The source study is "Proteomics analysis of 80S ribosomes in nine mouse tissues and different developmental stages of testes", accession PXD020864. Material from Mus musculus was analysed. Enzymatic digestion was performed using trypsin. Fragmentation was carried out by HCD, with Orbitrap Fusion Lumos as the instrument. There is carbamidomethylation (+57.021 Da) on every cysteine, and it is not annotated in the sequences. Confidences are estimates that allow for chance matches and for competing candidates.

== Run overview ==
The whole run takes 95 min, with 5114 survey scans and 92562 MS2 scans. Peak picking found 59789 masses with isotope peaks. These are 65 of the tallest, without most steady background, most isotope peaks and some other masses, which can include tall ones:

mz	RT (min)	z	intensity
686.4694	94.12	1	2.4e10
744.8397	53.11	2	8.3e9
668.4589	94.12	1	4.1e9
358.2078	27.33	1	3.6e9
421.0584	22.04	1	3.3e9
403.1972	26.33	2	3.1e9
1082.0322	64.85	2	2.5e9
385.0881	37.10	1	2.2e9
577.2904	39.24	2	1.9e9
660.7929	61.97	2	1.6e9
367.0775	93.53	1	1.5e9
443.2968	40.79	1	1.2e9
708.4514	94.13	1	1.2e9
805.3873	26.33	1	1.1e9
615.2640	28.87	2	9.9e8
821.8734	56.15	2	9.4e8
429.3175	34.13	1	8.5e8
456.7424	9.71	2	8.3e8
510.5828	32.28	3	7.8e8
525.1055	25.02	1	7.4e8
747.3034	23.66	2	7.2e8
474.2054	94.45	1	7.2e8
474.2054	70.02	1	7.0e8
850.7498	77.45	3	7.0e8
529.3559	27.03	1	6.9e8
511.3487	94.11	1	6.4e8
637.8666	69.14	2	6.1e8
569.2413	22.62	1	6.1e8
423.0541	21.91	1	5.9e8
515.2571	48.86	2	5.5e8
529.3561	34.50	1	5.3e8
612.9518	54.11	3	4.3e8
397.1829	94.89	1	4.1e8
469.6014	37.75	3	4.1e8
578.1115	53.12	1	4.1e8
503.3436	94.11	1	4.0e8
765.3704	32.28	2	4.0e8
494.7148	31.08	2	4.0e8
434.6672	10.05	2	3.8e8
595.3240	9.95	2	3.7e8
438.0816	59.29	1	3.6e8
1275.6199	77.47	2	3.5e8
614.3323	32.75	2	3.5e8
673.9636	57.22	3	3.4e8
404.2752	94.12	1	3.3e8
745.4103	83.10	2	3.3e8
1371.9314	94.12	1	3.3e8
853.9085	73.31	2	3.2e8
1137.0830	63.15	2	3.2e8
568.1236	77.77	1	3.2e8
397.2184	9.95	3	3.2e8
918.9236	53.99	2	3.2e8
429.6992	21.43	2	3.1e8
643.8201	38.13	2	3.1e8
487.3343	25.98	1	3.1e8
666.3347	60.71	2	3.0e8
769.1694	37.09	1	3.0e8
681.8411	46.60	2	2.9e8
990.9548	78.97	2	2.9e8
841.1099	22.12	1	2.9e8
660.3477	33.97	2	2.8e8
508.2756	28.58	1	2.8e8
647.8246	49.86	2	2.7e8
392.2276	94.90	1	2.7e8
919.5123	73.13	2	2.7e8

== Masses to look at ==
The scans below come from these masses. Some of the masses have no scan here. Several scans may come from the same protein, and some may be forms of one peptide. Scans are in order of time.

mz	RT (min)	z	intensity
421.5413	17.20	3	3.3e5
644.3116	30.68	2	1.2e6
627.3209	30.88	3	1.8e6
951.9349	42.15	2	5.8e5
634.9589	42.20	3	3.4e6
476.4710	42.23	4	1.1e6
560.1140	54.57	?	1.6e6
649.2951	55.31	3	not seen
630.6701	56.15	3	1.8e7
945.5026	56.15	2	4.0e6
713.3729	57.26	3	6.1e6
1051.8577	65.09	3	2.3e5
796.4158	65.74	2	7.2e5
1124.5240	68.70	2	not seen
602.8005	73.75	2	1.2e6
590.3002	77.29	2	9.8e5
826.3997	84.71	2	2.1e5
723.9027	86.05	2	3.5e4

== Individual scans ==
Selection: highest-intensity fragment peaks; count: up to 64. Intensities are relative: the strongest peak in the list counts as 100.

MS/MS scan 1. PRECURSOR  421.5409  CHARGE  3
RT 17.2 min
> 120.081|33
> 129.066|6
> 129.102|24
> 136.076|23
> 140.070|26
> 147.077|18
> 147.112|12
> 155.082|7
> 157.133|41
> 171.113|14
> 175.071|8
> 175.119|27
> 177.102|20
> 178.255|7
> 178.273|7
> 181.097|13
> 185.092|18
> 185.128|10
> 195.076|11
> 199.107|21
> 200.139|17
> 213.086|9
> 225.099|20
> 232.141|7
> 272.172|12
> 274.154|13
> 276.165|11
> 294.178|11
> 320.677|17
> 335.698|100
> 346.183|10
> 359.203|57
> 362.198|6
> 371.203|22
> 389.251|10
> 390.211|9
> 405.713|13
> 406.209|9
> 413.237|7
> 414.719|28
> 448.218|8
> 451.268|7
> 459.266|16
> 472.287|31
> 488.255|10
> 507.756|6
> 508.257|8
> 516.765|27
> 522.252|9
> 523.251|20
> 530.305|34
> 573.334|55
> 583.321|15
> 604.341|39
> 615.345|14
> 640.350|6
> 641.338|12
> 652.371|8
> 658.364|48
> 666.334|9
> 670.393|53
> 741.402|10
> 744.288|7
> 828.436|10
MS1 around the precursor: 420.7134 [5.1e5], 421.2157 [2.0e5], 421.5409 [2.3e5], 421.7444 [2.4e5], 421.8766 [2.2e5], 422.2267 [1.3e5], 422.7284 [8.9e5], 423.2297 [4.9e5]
First choice: ETGFSHSQITR, 99%
Peak annotations:
m/z 604.34: y5
m/z 120.08: immonium F
m/z 414.72: y7^2
m/z 516.77: y9^2
m/z 175.12: y1
m/z 371.20: y6^2
m/z 405.71: y7-18^2
m/z 276.17: y2
m/z 488.26: y8^2
m/z 828.44: y7
m/z 741.40: y6
m/z 389.25: y3
m/z 213.09: b2-18
m/z 406.21: y7-17^2
m/z 508.26: y9-17^2
m/z 362.20: y6-18^2
m/z 507.76: y9-18^2

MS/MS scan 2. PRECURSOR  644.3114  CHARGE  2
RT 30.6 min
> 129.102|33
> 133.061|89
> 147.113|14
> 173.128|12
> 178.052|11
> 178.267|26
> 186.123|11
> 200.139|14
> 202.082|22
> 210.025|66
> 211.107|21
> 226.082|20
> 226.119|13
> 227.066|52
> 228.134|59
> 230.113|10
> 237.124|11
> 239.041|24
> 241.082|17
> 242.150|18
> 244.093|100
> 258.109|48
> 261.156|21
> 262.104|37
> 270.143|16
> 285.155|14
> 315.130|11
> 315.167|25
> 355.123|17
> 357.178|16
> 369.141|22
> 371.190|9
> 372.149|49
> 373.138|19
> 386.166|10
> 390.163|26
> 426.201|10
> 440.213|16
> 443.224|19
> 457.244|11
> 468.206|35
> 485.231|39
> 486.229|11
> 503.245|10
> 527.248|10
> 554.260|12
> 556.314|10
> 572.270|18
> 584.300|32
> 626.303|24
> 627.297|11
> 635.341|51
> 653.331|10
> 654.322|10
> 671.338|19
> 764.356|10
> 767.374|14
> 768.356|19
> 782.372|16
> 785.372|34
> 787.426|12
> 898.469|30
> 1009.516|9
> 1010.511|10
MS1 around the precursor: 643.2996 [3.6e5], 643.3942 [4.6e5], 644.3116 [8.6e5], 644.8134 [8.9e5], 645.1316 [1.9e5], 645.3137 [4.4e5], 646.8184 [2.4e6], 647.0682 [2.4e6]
First choice: VQGEAVSNIQEN, 99%
Peak annotations:
m/z 244.09: y2-18
m/z 133.06: y1
m/z 228.13: b2
m/z 372.15: y3-18
m/z 258.11: int. QE
m/z 485.23: b5
m/z 262.10: y2
m/z 468.21: b5-17
m/z 785.37: b8
m/z 584.30: b6
m/z 898.47: b9
m/z 390.16: y3
m/z 315.17: int. SNI
m/z 202.08: int. SN
m/z 211.11: b2-17
m/z 373.14: y3-17
m/z 768.36: b8-17
m/z 671.34: b7
m/z 443.22: int. SNIQ
m/z 242.15: int. IQ
m/z 357.18: int. GEAV
m/z 767.37: b8-18
m/z 200.14: a2
m/z 285.16: b3
m/z 457.24: a5
m/z 486.23: y4-17
m/z 315.13: int. QGE
m/z 503.25: y4
m/z 653.33: b7-18
m/z 654.32: b7-17
m/z 386.17: int. QGEA
m/z 230.11: int. QE-28
m/z 371.19: int. IQE

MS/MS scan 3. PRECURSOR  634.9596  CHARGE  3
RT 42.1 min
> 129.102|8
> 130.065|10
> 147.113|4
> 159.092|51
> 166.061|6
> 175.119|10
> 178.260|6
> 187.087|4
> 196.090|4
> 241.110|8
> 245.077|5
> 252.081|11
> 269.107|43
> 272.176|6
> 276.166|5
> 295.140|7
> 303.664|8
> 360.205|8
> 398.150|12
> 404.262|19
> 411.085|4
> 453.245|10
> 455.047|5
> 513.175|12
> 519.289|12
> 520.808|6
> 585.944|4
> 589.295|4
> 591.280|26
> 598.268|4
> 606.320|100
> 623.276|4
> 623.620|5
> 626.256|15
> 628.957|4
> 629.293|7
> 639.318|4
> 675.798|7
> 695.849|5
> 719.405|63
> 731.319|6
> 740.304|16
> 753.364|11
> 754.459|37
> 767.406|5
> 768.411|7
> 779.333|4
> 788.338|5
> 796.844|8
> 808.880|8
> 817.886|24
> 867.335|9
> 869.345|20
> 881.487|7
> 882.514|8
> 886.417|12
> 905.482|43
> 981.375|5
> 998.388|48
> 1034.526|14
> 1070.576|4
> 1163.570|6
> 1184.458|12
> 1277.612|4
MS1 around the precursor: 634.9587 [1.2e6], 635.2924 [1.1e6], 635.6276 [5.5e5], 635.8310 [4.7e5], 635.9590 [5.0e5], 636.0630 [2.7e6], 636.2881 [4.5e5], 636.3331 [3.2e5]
First choice: MHEDINEEWISDKTR, 99%
Peak annotations:
m/z 606.32: y5
m/z 719.41: y6
m/z 159.09: immonium W
m/z 998.39: b8
m/z 905.48: y7
m/z 269.11: b2
m/z 591.28: y14^3
m/z 817.89: y13^2
m/z 869.35: b7
m/z 404.26: y3
m/z 740.30: b6
m/z 626.26: b5
m/z 1034.53: y8
m/z 513.18: b4
m/z 886.42: y14^2
m/z 1184.46: b9
m/z 398.15: b3
m/z 519.29: y4
m/z 753.36: y12^2
m/z 453.25: y7^2
m/z 175.12: y1
m/z 303.66: y5^2
m/z 360.21: y6^2
m/z 241.11: a2
m/z 808.88: y13-18^2
m/z 629.29: prec-18^3 isotope
m/z 1163.57: y9
m/z 276.17: y2
m/z 245.08: int. ED
m/z 695.85: y11^2
m/z 1277.61: y10
m/z 628.96: prec-18^3
m/z 589.30: y5-17
m/z 598.27: a5

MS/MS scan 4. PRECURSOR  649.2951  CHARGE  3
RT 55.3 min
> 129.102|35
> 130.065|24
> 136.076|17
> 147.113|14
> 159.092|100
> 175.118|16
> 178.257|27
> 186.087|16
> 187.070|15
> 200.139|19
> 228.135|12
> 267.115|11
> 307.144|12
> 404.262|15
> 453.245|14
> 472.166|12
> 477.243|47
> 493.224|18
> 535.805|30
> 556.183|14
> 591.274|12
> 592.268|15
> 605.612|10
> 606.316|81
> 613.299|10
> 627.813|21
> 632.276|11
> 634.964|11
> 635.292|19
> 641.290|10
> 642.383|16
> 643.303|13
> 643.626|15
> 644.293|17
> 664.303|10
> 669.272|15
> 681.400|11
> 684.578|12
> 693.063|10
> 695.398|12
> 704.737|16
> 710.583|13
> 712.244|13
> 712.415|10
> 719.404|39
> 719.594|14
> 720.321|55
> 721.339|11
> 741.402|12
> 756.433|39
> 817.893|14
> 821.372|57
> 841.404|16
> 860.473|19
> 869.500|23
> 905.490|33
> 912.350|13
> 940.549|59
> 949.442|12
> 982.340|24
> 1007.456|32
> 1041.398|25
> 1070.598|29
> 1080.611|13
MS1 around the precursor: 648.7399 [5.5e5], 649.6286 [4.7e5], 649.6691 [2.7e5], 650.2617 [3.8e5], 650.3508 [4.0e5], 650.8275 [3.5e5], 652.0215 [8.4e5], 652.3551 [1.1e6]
Compared with scan 3, the neutral mass is about 43.01 Da heavier. Recurring here: scan 3's y1, y3, y5, y6, y7, y7^2 and y13^2. Moved by the same mass: scan 3's b4 to 556.18, b5 to 669.27, b7 to 912.35, b8 to 1041.40.
First choice: (carb)-MHEDINEEWISDKTR, 70%
Peak annotations:
m/z 159.09: immonium W
m/z 606.32: y5
m/z 719.40: y6
m/z 905.49: y7
m/z 1041.40: b8
m/z 175.12: y1
m/z 669.27: b5
m/z 643.63: prec-17^3
m/z 404.26: y3
m/z 556.18: b4
m/z 817.89: y13^2
m/z 453.25: y7^2
m/z 643.30: prec-18^3
m/z 912.35: b7

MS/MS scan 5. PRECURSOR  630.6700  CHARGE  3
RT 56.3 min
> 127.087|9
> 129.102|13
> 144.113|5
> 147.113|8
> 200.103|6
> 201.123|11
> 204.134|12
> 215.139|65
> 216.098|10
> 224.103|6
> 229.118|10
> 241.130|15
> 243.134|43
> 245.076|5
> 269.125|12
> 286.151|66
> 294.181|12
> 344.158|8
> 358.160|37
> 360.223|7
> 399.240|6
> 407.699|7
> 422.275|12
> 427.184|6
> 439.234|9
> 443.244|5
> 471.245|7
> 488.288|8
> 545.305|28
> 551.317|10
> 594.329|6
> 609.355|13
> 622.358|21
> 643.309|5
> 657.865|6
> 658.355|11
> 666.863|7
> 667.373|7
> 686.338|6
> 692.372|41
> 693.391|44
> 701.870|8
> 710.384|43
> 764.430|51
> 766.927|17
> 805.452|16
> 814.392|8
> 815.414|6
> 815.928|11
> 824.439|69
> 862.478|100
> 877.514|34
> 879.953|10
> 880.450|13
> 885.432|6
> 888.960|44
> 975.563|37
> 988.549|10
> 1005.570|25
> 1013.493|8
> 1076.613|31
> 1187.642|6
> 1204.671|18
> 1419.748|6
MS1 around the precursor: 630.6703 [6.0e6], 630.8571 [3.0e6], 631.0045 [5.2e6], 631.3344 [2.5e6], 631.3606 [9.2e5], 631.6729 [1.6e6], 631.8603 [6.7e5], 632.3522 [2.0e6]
First choice: IEDLSQQAQLAAAEKFK, 99%
Peak annotations:
m/z 824.44: y15^2
m/z 215.14: a2
m/z 764.43: y7
m/z 888.96: y16^2
m/z 693.39: y6
m/z 710.38: y13^2
m/z 243.13: b2
m/z 358.16: b3
m/z 877.51: y8
m/z 1076.61: y10
m/z 1005.57: y9
m/z 622.36: y5
m/z 1204.67: y11
m/z 766.93: y14^2
m/z 129.10: y1-18
m/z 880.45: y16-17^2
m/z 422.28: y3
m/z 294.18: y2
m/z 815.93: y15-17^2
m/z 658.36: y12-17^2
m/z 201.12: int. LS
m/z 879.95: y16-18^2
m/z 988.55: y9-17
m/z 551.32: y4
m/z 216.10: int. SQ
m/z 229.12: int. DL
m/z 147.11: y1
m/z 344.16: int. SQQ
m/z 701.87: y13-17^2
m/z 814.39: b7
m/z 1013.49: b9
m/z 471.25: b4
m/z 666.86: y12^2
m/z 200.10: int. QA
m/z 1187.64: y11-17
m/z 1419.75: y13
m/z 657.87: y12-18^2
m/z 885.43: b8
m/z 686.34: b6
m/z 594.33: y11-17^2
m/z 245.08: int. ED

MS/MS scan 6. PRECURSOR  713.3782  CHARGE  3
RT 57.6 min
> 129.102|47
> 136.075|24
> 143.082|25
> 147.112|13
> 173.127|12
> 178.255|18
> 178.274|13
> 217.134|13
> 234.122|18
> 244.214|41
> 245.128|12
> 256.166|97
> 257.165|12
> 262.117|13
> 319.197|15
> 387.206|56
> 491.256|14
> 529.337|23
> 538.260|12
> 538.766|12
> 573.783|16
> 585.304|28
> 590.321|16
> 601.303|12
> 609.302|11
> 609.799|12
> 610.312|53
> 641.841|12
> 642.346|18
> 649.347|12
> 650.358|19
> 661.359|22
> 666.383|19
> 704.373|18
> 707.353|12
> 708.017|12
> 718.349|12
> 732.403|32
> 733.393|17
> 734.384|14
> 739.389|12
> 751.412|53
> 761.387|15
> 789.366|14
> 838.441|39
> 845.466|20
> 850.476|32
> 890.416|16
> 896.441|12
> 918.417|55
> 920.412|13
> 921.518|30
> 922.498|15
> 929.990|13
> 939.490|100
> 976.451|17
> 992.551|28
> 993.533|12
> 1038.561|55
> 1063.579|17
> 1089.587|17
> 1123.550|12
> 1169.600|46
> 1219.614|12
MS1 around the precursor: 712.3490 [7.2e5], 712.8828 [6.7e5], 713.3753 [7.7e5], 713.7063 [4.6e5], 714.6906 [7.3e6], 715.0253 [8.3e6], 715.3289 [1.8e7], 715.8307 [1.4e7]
First choice: NFAEKAPSMVAAAVTYSKPR, 90%
Peak annotations:
m/z 751.41: y6
m/z 850.48: y7
m/z 921.52: y8
m/z 992.55: y9
m/z 136.08: immonium Y
m/z 650.36: y5
m/z 234.12: a2
m/z 733.39: y6-18
m/z 976.45: b9
m/z 1063.58: y10
m/z 573.78: b11^2
m/z 734.38: y6-17
m/z 929.99: y18-18^2
m/z 262.12: b2
m/z 739.39: y14^2
m/z 609.80: b12^2 isotope
m/z 538.77: b10^2 isotope
m/z 538.26: b10^2
m/z 609.30: b12^2

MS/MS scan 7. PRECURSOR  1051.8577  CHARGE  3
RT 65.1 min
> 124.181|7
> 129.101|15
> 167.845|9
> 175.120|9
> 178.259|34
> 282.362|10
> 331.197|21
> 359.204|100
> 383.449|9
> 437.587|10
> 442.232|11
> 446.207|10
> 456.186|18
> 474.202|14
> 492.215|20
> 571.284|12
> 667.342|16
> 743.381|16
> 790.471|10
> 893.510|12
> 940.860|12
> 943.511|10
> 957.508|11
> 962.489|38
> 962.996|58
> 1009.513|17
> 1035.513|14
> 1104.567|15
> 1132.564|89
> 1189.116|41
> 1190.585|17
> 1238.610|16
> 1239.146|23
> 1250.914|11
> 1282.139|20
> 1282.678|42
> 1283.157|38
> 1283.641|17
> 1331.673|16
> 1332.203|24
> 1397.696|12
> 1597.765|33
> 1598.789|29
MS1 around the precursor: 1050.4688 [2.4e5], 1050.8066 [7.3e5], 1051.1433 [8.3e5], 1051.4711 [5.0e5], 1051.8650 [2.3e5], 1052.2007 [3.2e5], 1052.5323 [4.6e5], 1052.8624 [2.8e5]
First choice: TTASMVSVLPQDPTKPCVHFLTATPDPSR, 90%
Peak annotations:
m/z 359.20: y3
m/z 1132.56: y20^2
m/z 963.00: y17^2 isotope
m/z 1189.12: y21^2
m/z 962.49: y17^2
m/z 1283.16: b24-18^2
m/z 1597.77: y14
m/z 492.22: b5
m/z 1282.14: y23^2
m/z 1283.64: b24-17^2
m/z 743.38: y7
m/z 667.34: int. PQDPTK
m/z 1331.67: y24^2
m/z 1104.57: y10
m/z 474.20: b5-18
m/z 571.28: y5
m/z 442.23: int. DPTK
m/z 957.51: y9
m/z 175.12: y1

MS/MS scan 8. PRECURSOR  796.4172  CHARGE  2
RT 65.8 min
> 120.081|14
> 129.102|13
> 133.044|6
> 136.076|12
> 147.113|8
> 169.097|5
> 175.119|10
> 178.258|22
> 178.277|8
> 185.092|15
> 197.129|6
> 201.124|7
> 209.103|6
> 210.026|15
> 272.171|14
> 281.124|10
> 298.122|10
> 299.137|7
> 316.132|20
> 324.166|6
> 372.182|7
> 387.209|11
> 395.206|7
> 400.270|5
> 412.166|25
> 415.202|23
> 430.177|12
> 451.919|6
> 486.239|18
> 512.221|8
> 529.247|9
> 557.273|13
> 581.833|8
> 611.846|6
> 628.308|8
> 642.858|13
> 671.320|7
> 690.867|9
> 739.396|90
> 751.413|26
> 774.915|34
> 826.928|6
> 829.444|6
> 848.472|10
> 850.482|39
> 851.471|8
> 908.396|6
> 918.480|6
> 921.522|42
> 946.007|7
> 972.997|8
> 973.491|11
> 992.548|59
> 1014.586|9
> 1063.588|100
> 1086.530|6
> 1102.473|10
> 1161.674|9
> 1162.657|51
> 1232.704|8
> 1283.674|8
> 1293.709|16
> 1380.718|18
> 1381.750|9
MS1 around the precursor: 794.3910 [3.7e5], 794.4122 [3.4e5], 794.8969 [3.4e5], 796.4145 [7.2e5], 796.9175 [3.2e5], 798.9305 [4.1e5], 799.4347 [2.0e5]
Compared with scan 6, the neutral mass is about 546.29 Da lighter. Shared peaks include that scan's y6, y7, y8, y9, y10 and y14^2.
First choice: (carb)-APSMVAAAVTYSKPR, 85%
Peak annotations:
m/z 1063.59: y10
m/z 739.40: y14^2
m/z 992.55: y9
m/z 1162.66: y11
m/z 921.52: y8
m/z 850.48: y7
m/z 751.41: y6
m/z 412.17: b4-18
m/z 415.20: int. PSMV
m/z 316.13: int. PSM
m/z 486.24: int. PSMVA
m/z 1380.72: y13
m/z 1293.71: y12
m/z 185.09: int. PS
m/z 272.17: y2
m/z 557.27: int. PSMVAA
m/z 430.18: b4
m/z 136.08: immonium Y
m/z 281.12: b3-18
m/z 175.12: y1
m/z 298.12: int. PSM-18
m/z 690.87: y13^2
m/z 529.25: b5
m/z 581.83: y11^2
m/z 299.14: b3
m/z 201.12: int. VT
m/z 671.32: b7
m/z 400.27: y3

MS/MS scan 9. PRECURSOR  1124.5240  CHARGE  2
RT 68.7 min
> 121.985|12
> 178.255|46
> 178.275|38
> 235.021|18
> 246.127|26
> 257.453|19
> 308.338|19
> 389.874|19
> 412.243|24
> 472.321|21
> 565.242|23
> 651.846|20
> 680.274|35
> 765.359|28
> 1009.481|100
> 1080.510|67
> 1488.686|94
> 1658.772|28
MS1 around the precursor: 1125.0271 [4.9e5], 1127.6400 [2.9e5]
First choice: CLTQSGISGTYAPFSLETCR, 90%
Peak annotations:
m/z 1009.48: y8
m/z 1488.69: y13
m/z 1080.51: y9
m/z 765.36: y6
m/z 246.13: a2
m/z 565.24: y4

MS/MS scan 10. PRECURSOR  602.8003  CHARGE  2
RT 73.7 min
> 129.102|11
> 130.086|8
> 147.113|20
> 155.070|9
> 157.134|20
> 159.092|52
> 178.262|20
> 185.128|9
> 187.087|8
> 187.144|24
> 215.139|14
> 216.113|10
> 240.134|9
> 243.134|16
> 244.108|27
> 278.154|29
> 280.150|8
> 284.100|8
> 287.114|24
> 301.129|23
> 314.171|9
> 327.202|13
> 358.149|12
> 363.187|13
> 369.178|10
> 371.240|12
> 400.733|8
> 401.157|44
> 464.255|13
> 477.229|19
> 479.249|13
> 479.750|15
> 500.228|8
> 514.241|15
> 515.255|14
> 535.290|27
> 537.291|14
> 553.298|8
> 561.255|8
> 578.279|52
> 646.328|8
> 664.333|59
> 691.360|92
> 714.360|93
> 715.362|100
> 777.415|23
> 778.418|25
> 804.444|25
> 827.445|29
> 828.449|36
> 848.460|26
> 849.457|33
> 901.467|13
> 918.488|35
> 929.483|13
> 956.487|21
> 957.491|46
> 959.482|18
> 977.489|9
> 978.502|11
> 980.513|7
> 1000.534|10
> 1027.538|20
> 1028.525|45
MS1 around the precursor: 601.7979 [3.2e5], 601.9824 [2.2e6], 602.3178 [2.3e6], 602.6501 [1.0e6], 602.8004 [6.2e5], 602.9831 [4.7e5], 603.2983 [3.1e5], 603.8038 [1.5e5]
First choice: (carb)-GWNILTNSEK, 85%
Peak annotations:
m/z 691.36: y6
m/z 159.09: immonium W
m/z 578.28: y5
m/z 401.16: b3
m/z 918.49: y8
m/z 804.44: y7
m/z 287.11: b2
m/z 147.11: y1
m/z 477.23: y4
m/z 514.24: b4
m/z 363.19: y3
m/z 901.47: y8-17
m/z 129.10: y1-18
m/z 130.09: y1-17
m/z 561.26: y5-17

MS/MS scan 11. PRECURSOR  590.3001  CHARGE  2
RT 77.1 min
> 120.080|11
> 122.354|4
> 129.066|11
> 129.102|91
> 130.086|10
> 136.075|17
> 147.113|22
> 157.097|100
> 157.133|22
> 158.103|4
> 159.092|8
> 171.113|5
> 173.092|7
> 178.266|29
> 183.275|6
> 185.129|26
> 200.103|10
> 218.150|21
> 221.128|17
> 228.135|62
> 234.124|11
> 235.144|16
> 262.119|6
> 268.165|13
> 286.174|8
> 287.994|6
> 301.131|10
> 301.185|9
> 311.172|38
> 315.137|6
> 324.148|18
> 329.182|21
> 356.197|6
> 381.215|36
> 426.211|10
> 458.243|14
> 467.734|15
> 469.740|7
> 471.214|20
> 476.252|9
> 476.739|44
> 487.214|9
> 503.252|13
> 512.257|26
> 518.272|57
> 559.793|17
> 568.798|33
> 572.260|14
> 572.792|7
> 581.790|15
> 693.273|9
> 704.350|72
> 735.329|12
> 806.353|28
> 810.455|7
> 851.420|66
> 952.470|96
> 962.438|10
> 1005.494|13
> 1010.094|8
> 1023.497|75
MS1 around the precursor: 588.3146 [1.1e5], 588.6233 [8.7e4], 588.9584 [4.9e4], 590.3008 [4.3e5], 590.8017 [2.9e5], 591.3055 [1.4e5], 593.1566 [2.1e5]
First choice: (carb)-LATFWHYAK, 90%
Peak annotations:
m/z 157.10: b1
m/z 952.47: y7
m/z 129.10: a1
m/z 1023.50: y8
m/z 704.35: y5
m/z 851.42: y6
m/z 228.14: b2
m/z 518.27: y4
m/z 476.74: y7^2
m/z 311.17: b3-18
m/z 381.22: y3
m/z 512.26: y8^2
m/z 147.11: y1
m/z 329.18: b3
m/z 218.15: y2
m/z 471.21: int. FWH
m/z 324.15: int. WH
m/z 136.08: immonium Y
m/z 581.79: prec-17^2
m/z 467.73: y7-18^2
m/z 572.26: int. TFWH
m/z 458.24: b4-18
m/z 1005.49: y8-18
m/z 503.25: y8-18^2
m/z 120.08: immonium F
m/z 130.09: y1-17
m/z 301.13: int. HY
m/z 962.44: b7
m/z 426.21: y6^2
m/z 301.19: a3
m/z 476.25: b4
m/z 159.09: immonium W
m/z 173.09: int. AT

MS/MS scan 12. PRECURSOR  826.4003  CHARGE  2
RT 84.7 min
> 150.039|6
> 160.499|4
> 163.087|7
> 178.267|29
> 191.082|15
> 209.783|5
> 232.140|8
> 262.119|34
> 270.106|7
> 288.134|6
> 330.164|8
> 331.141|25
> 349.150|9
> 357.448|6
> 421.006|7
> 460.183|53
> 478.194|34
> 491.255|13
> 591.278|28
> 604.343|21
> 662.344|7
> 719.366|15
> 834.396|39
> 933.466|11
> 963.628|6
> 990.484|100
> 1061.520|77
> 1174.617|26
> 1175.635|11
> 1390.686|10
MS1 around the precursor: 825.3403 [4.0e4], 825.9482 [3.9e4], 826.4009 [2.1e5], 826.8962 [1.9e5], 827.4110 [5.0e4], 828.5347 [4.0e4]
First choice: (carb)-FASEIAGVDDLGTTGR, 90%
Peak annotations:
m/z 990.48: y10
m/z 1061.52: y11
m/z 460.18: b4-18
m/z 834.40: y8
m/z 478.19: b4
m/z 262.12: b2
m/z 591.28: b5
m/z 1174.62: y12
m/z 331.14: b3-18
m/z 604.34: y6
m/z 191.08: b1
m/z 719.37: y7
m/z 491.26: y5
m/z 933.47: y9
m/z 1390.69: y14
m/z 349.15: b3
m/z 330.16: int. SEI
m/z 232.14: y2
m/z 163.09: a1

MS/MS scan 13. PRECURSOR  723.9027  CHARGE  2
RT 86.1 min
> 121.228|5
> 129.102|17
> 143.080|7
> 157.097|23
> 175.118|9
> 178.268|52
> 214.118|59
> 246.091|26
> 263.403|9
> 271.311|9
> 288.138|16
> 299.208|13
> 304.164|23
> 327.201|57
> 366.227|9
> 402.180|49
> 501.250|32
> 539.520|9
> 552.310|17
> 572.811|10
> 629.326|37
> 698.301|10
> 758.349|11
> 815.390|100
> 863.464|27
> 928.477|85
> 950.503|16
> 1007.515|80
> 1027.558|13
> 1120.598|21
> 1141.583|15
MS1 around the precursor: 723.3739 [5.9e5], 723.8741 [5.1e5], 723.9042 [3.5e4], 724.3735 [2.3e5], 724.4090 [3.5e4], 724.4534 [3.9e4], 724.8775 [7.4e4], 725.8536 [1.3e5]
First choice: (carb)-VALIGSPVDLTYR, 85%
Peak annotations:
m/z 1007.52: y9
m/z 214.12: b2
m/z 327.20: b3
m/z 863.46: y7
m/z 1120.60: y10
m/z 552.31: y4
m/z 950.50: y8
m/z 299.21: a3
m/z 175.12: y1
m/z 143.08: b1

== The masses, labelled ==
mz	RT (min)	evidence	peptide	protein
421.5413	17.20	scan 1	ETGFSHSQITR	Chp1
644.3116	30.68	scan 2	VQGEAVSNIQEN	Naca
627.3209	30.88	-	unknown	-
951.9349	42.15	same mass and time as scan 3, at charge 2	MHEDINEEWISDKTR	Ndufs1
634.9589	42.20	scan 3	MHEDINEEWISDKTR	Ndufs1
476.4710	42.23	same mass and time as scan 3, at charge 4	MHEDINEEWISDKTR	Ndufs1
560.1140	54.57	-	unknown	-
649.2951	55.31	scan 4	(carb)-MHEDINEEWISDKTR (uncertain)	Ndufs1, if the peptide is right
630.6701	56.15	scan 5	IEDLSQQAQLAAAEKFK	Naca
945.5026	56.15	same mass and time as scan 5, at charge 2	IEDLSQQAQLAAAEKFK	Naca
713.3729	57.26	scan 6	NFAEKAPSMVAAAVTYSKPR	Atp5mg
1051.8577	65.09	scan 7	TTASMVSVLPQDPTKPCVHFLTATPDPSR	Scrn2
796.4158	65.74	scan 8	(carb)-APSMVAAAVTYSKPR	Atp5mg
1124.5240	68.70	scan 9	CLTQSGISGTYAPFSLETCR	Gca
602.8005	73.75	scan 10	(carb)-GWNILTNSEK	Ndufs1
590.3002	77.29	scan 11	(carb)-LATFWHYAK	Atp5mg
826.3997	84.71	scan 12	(carb)-FASEIAGVDDLGTTGR	Ndufs1
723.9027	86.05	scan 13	(carb)-VALIGSPVDLTYR	Ndufs1

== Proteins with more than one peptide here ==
- Scans 2 and 5: 2 peptides of Nascent polypeptide-associated complex subunit alpha (Naca, Q60817). These scans cover residues 128-156 of its 215 residues.
- Scans 3, 10, 12 and 13: 4 peptides of NADH-ubiquinone oxidoreductase 75 kDa subunit, mitochondrial (Ndufs1, Q91VD9). These scans cover residues 99-108, 185-200, 277-291 and 429-441 of its 727 residues. Scan 4 may belong here too.
- Scans 6, 8 and 11: 3 peptides of ATP synthase F(0) complex subunit g, mitochondrial (Atp5mg, Q9CPQ8). These scans cover residues 7-35 of its 103 residues.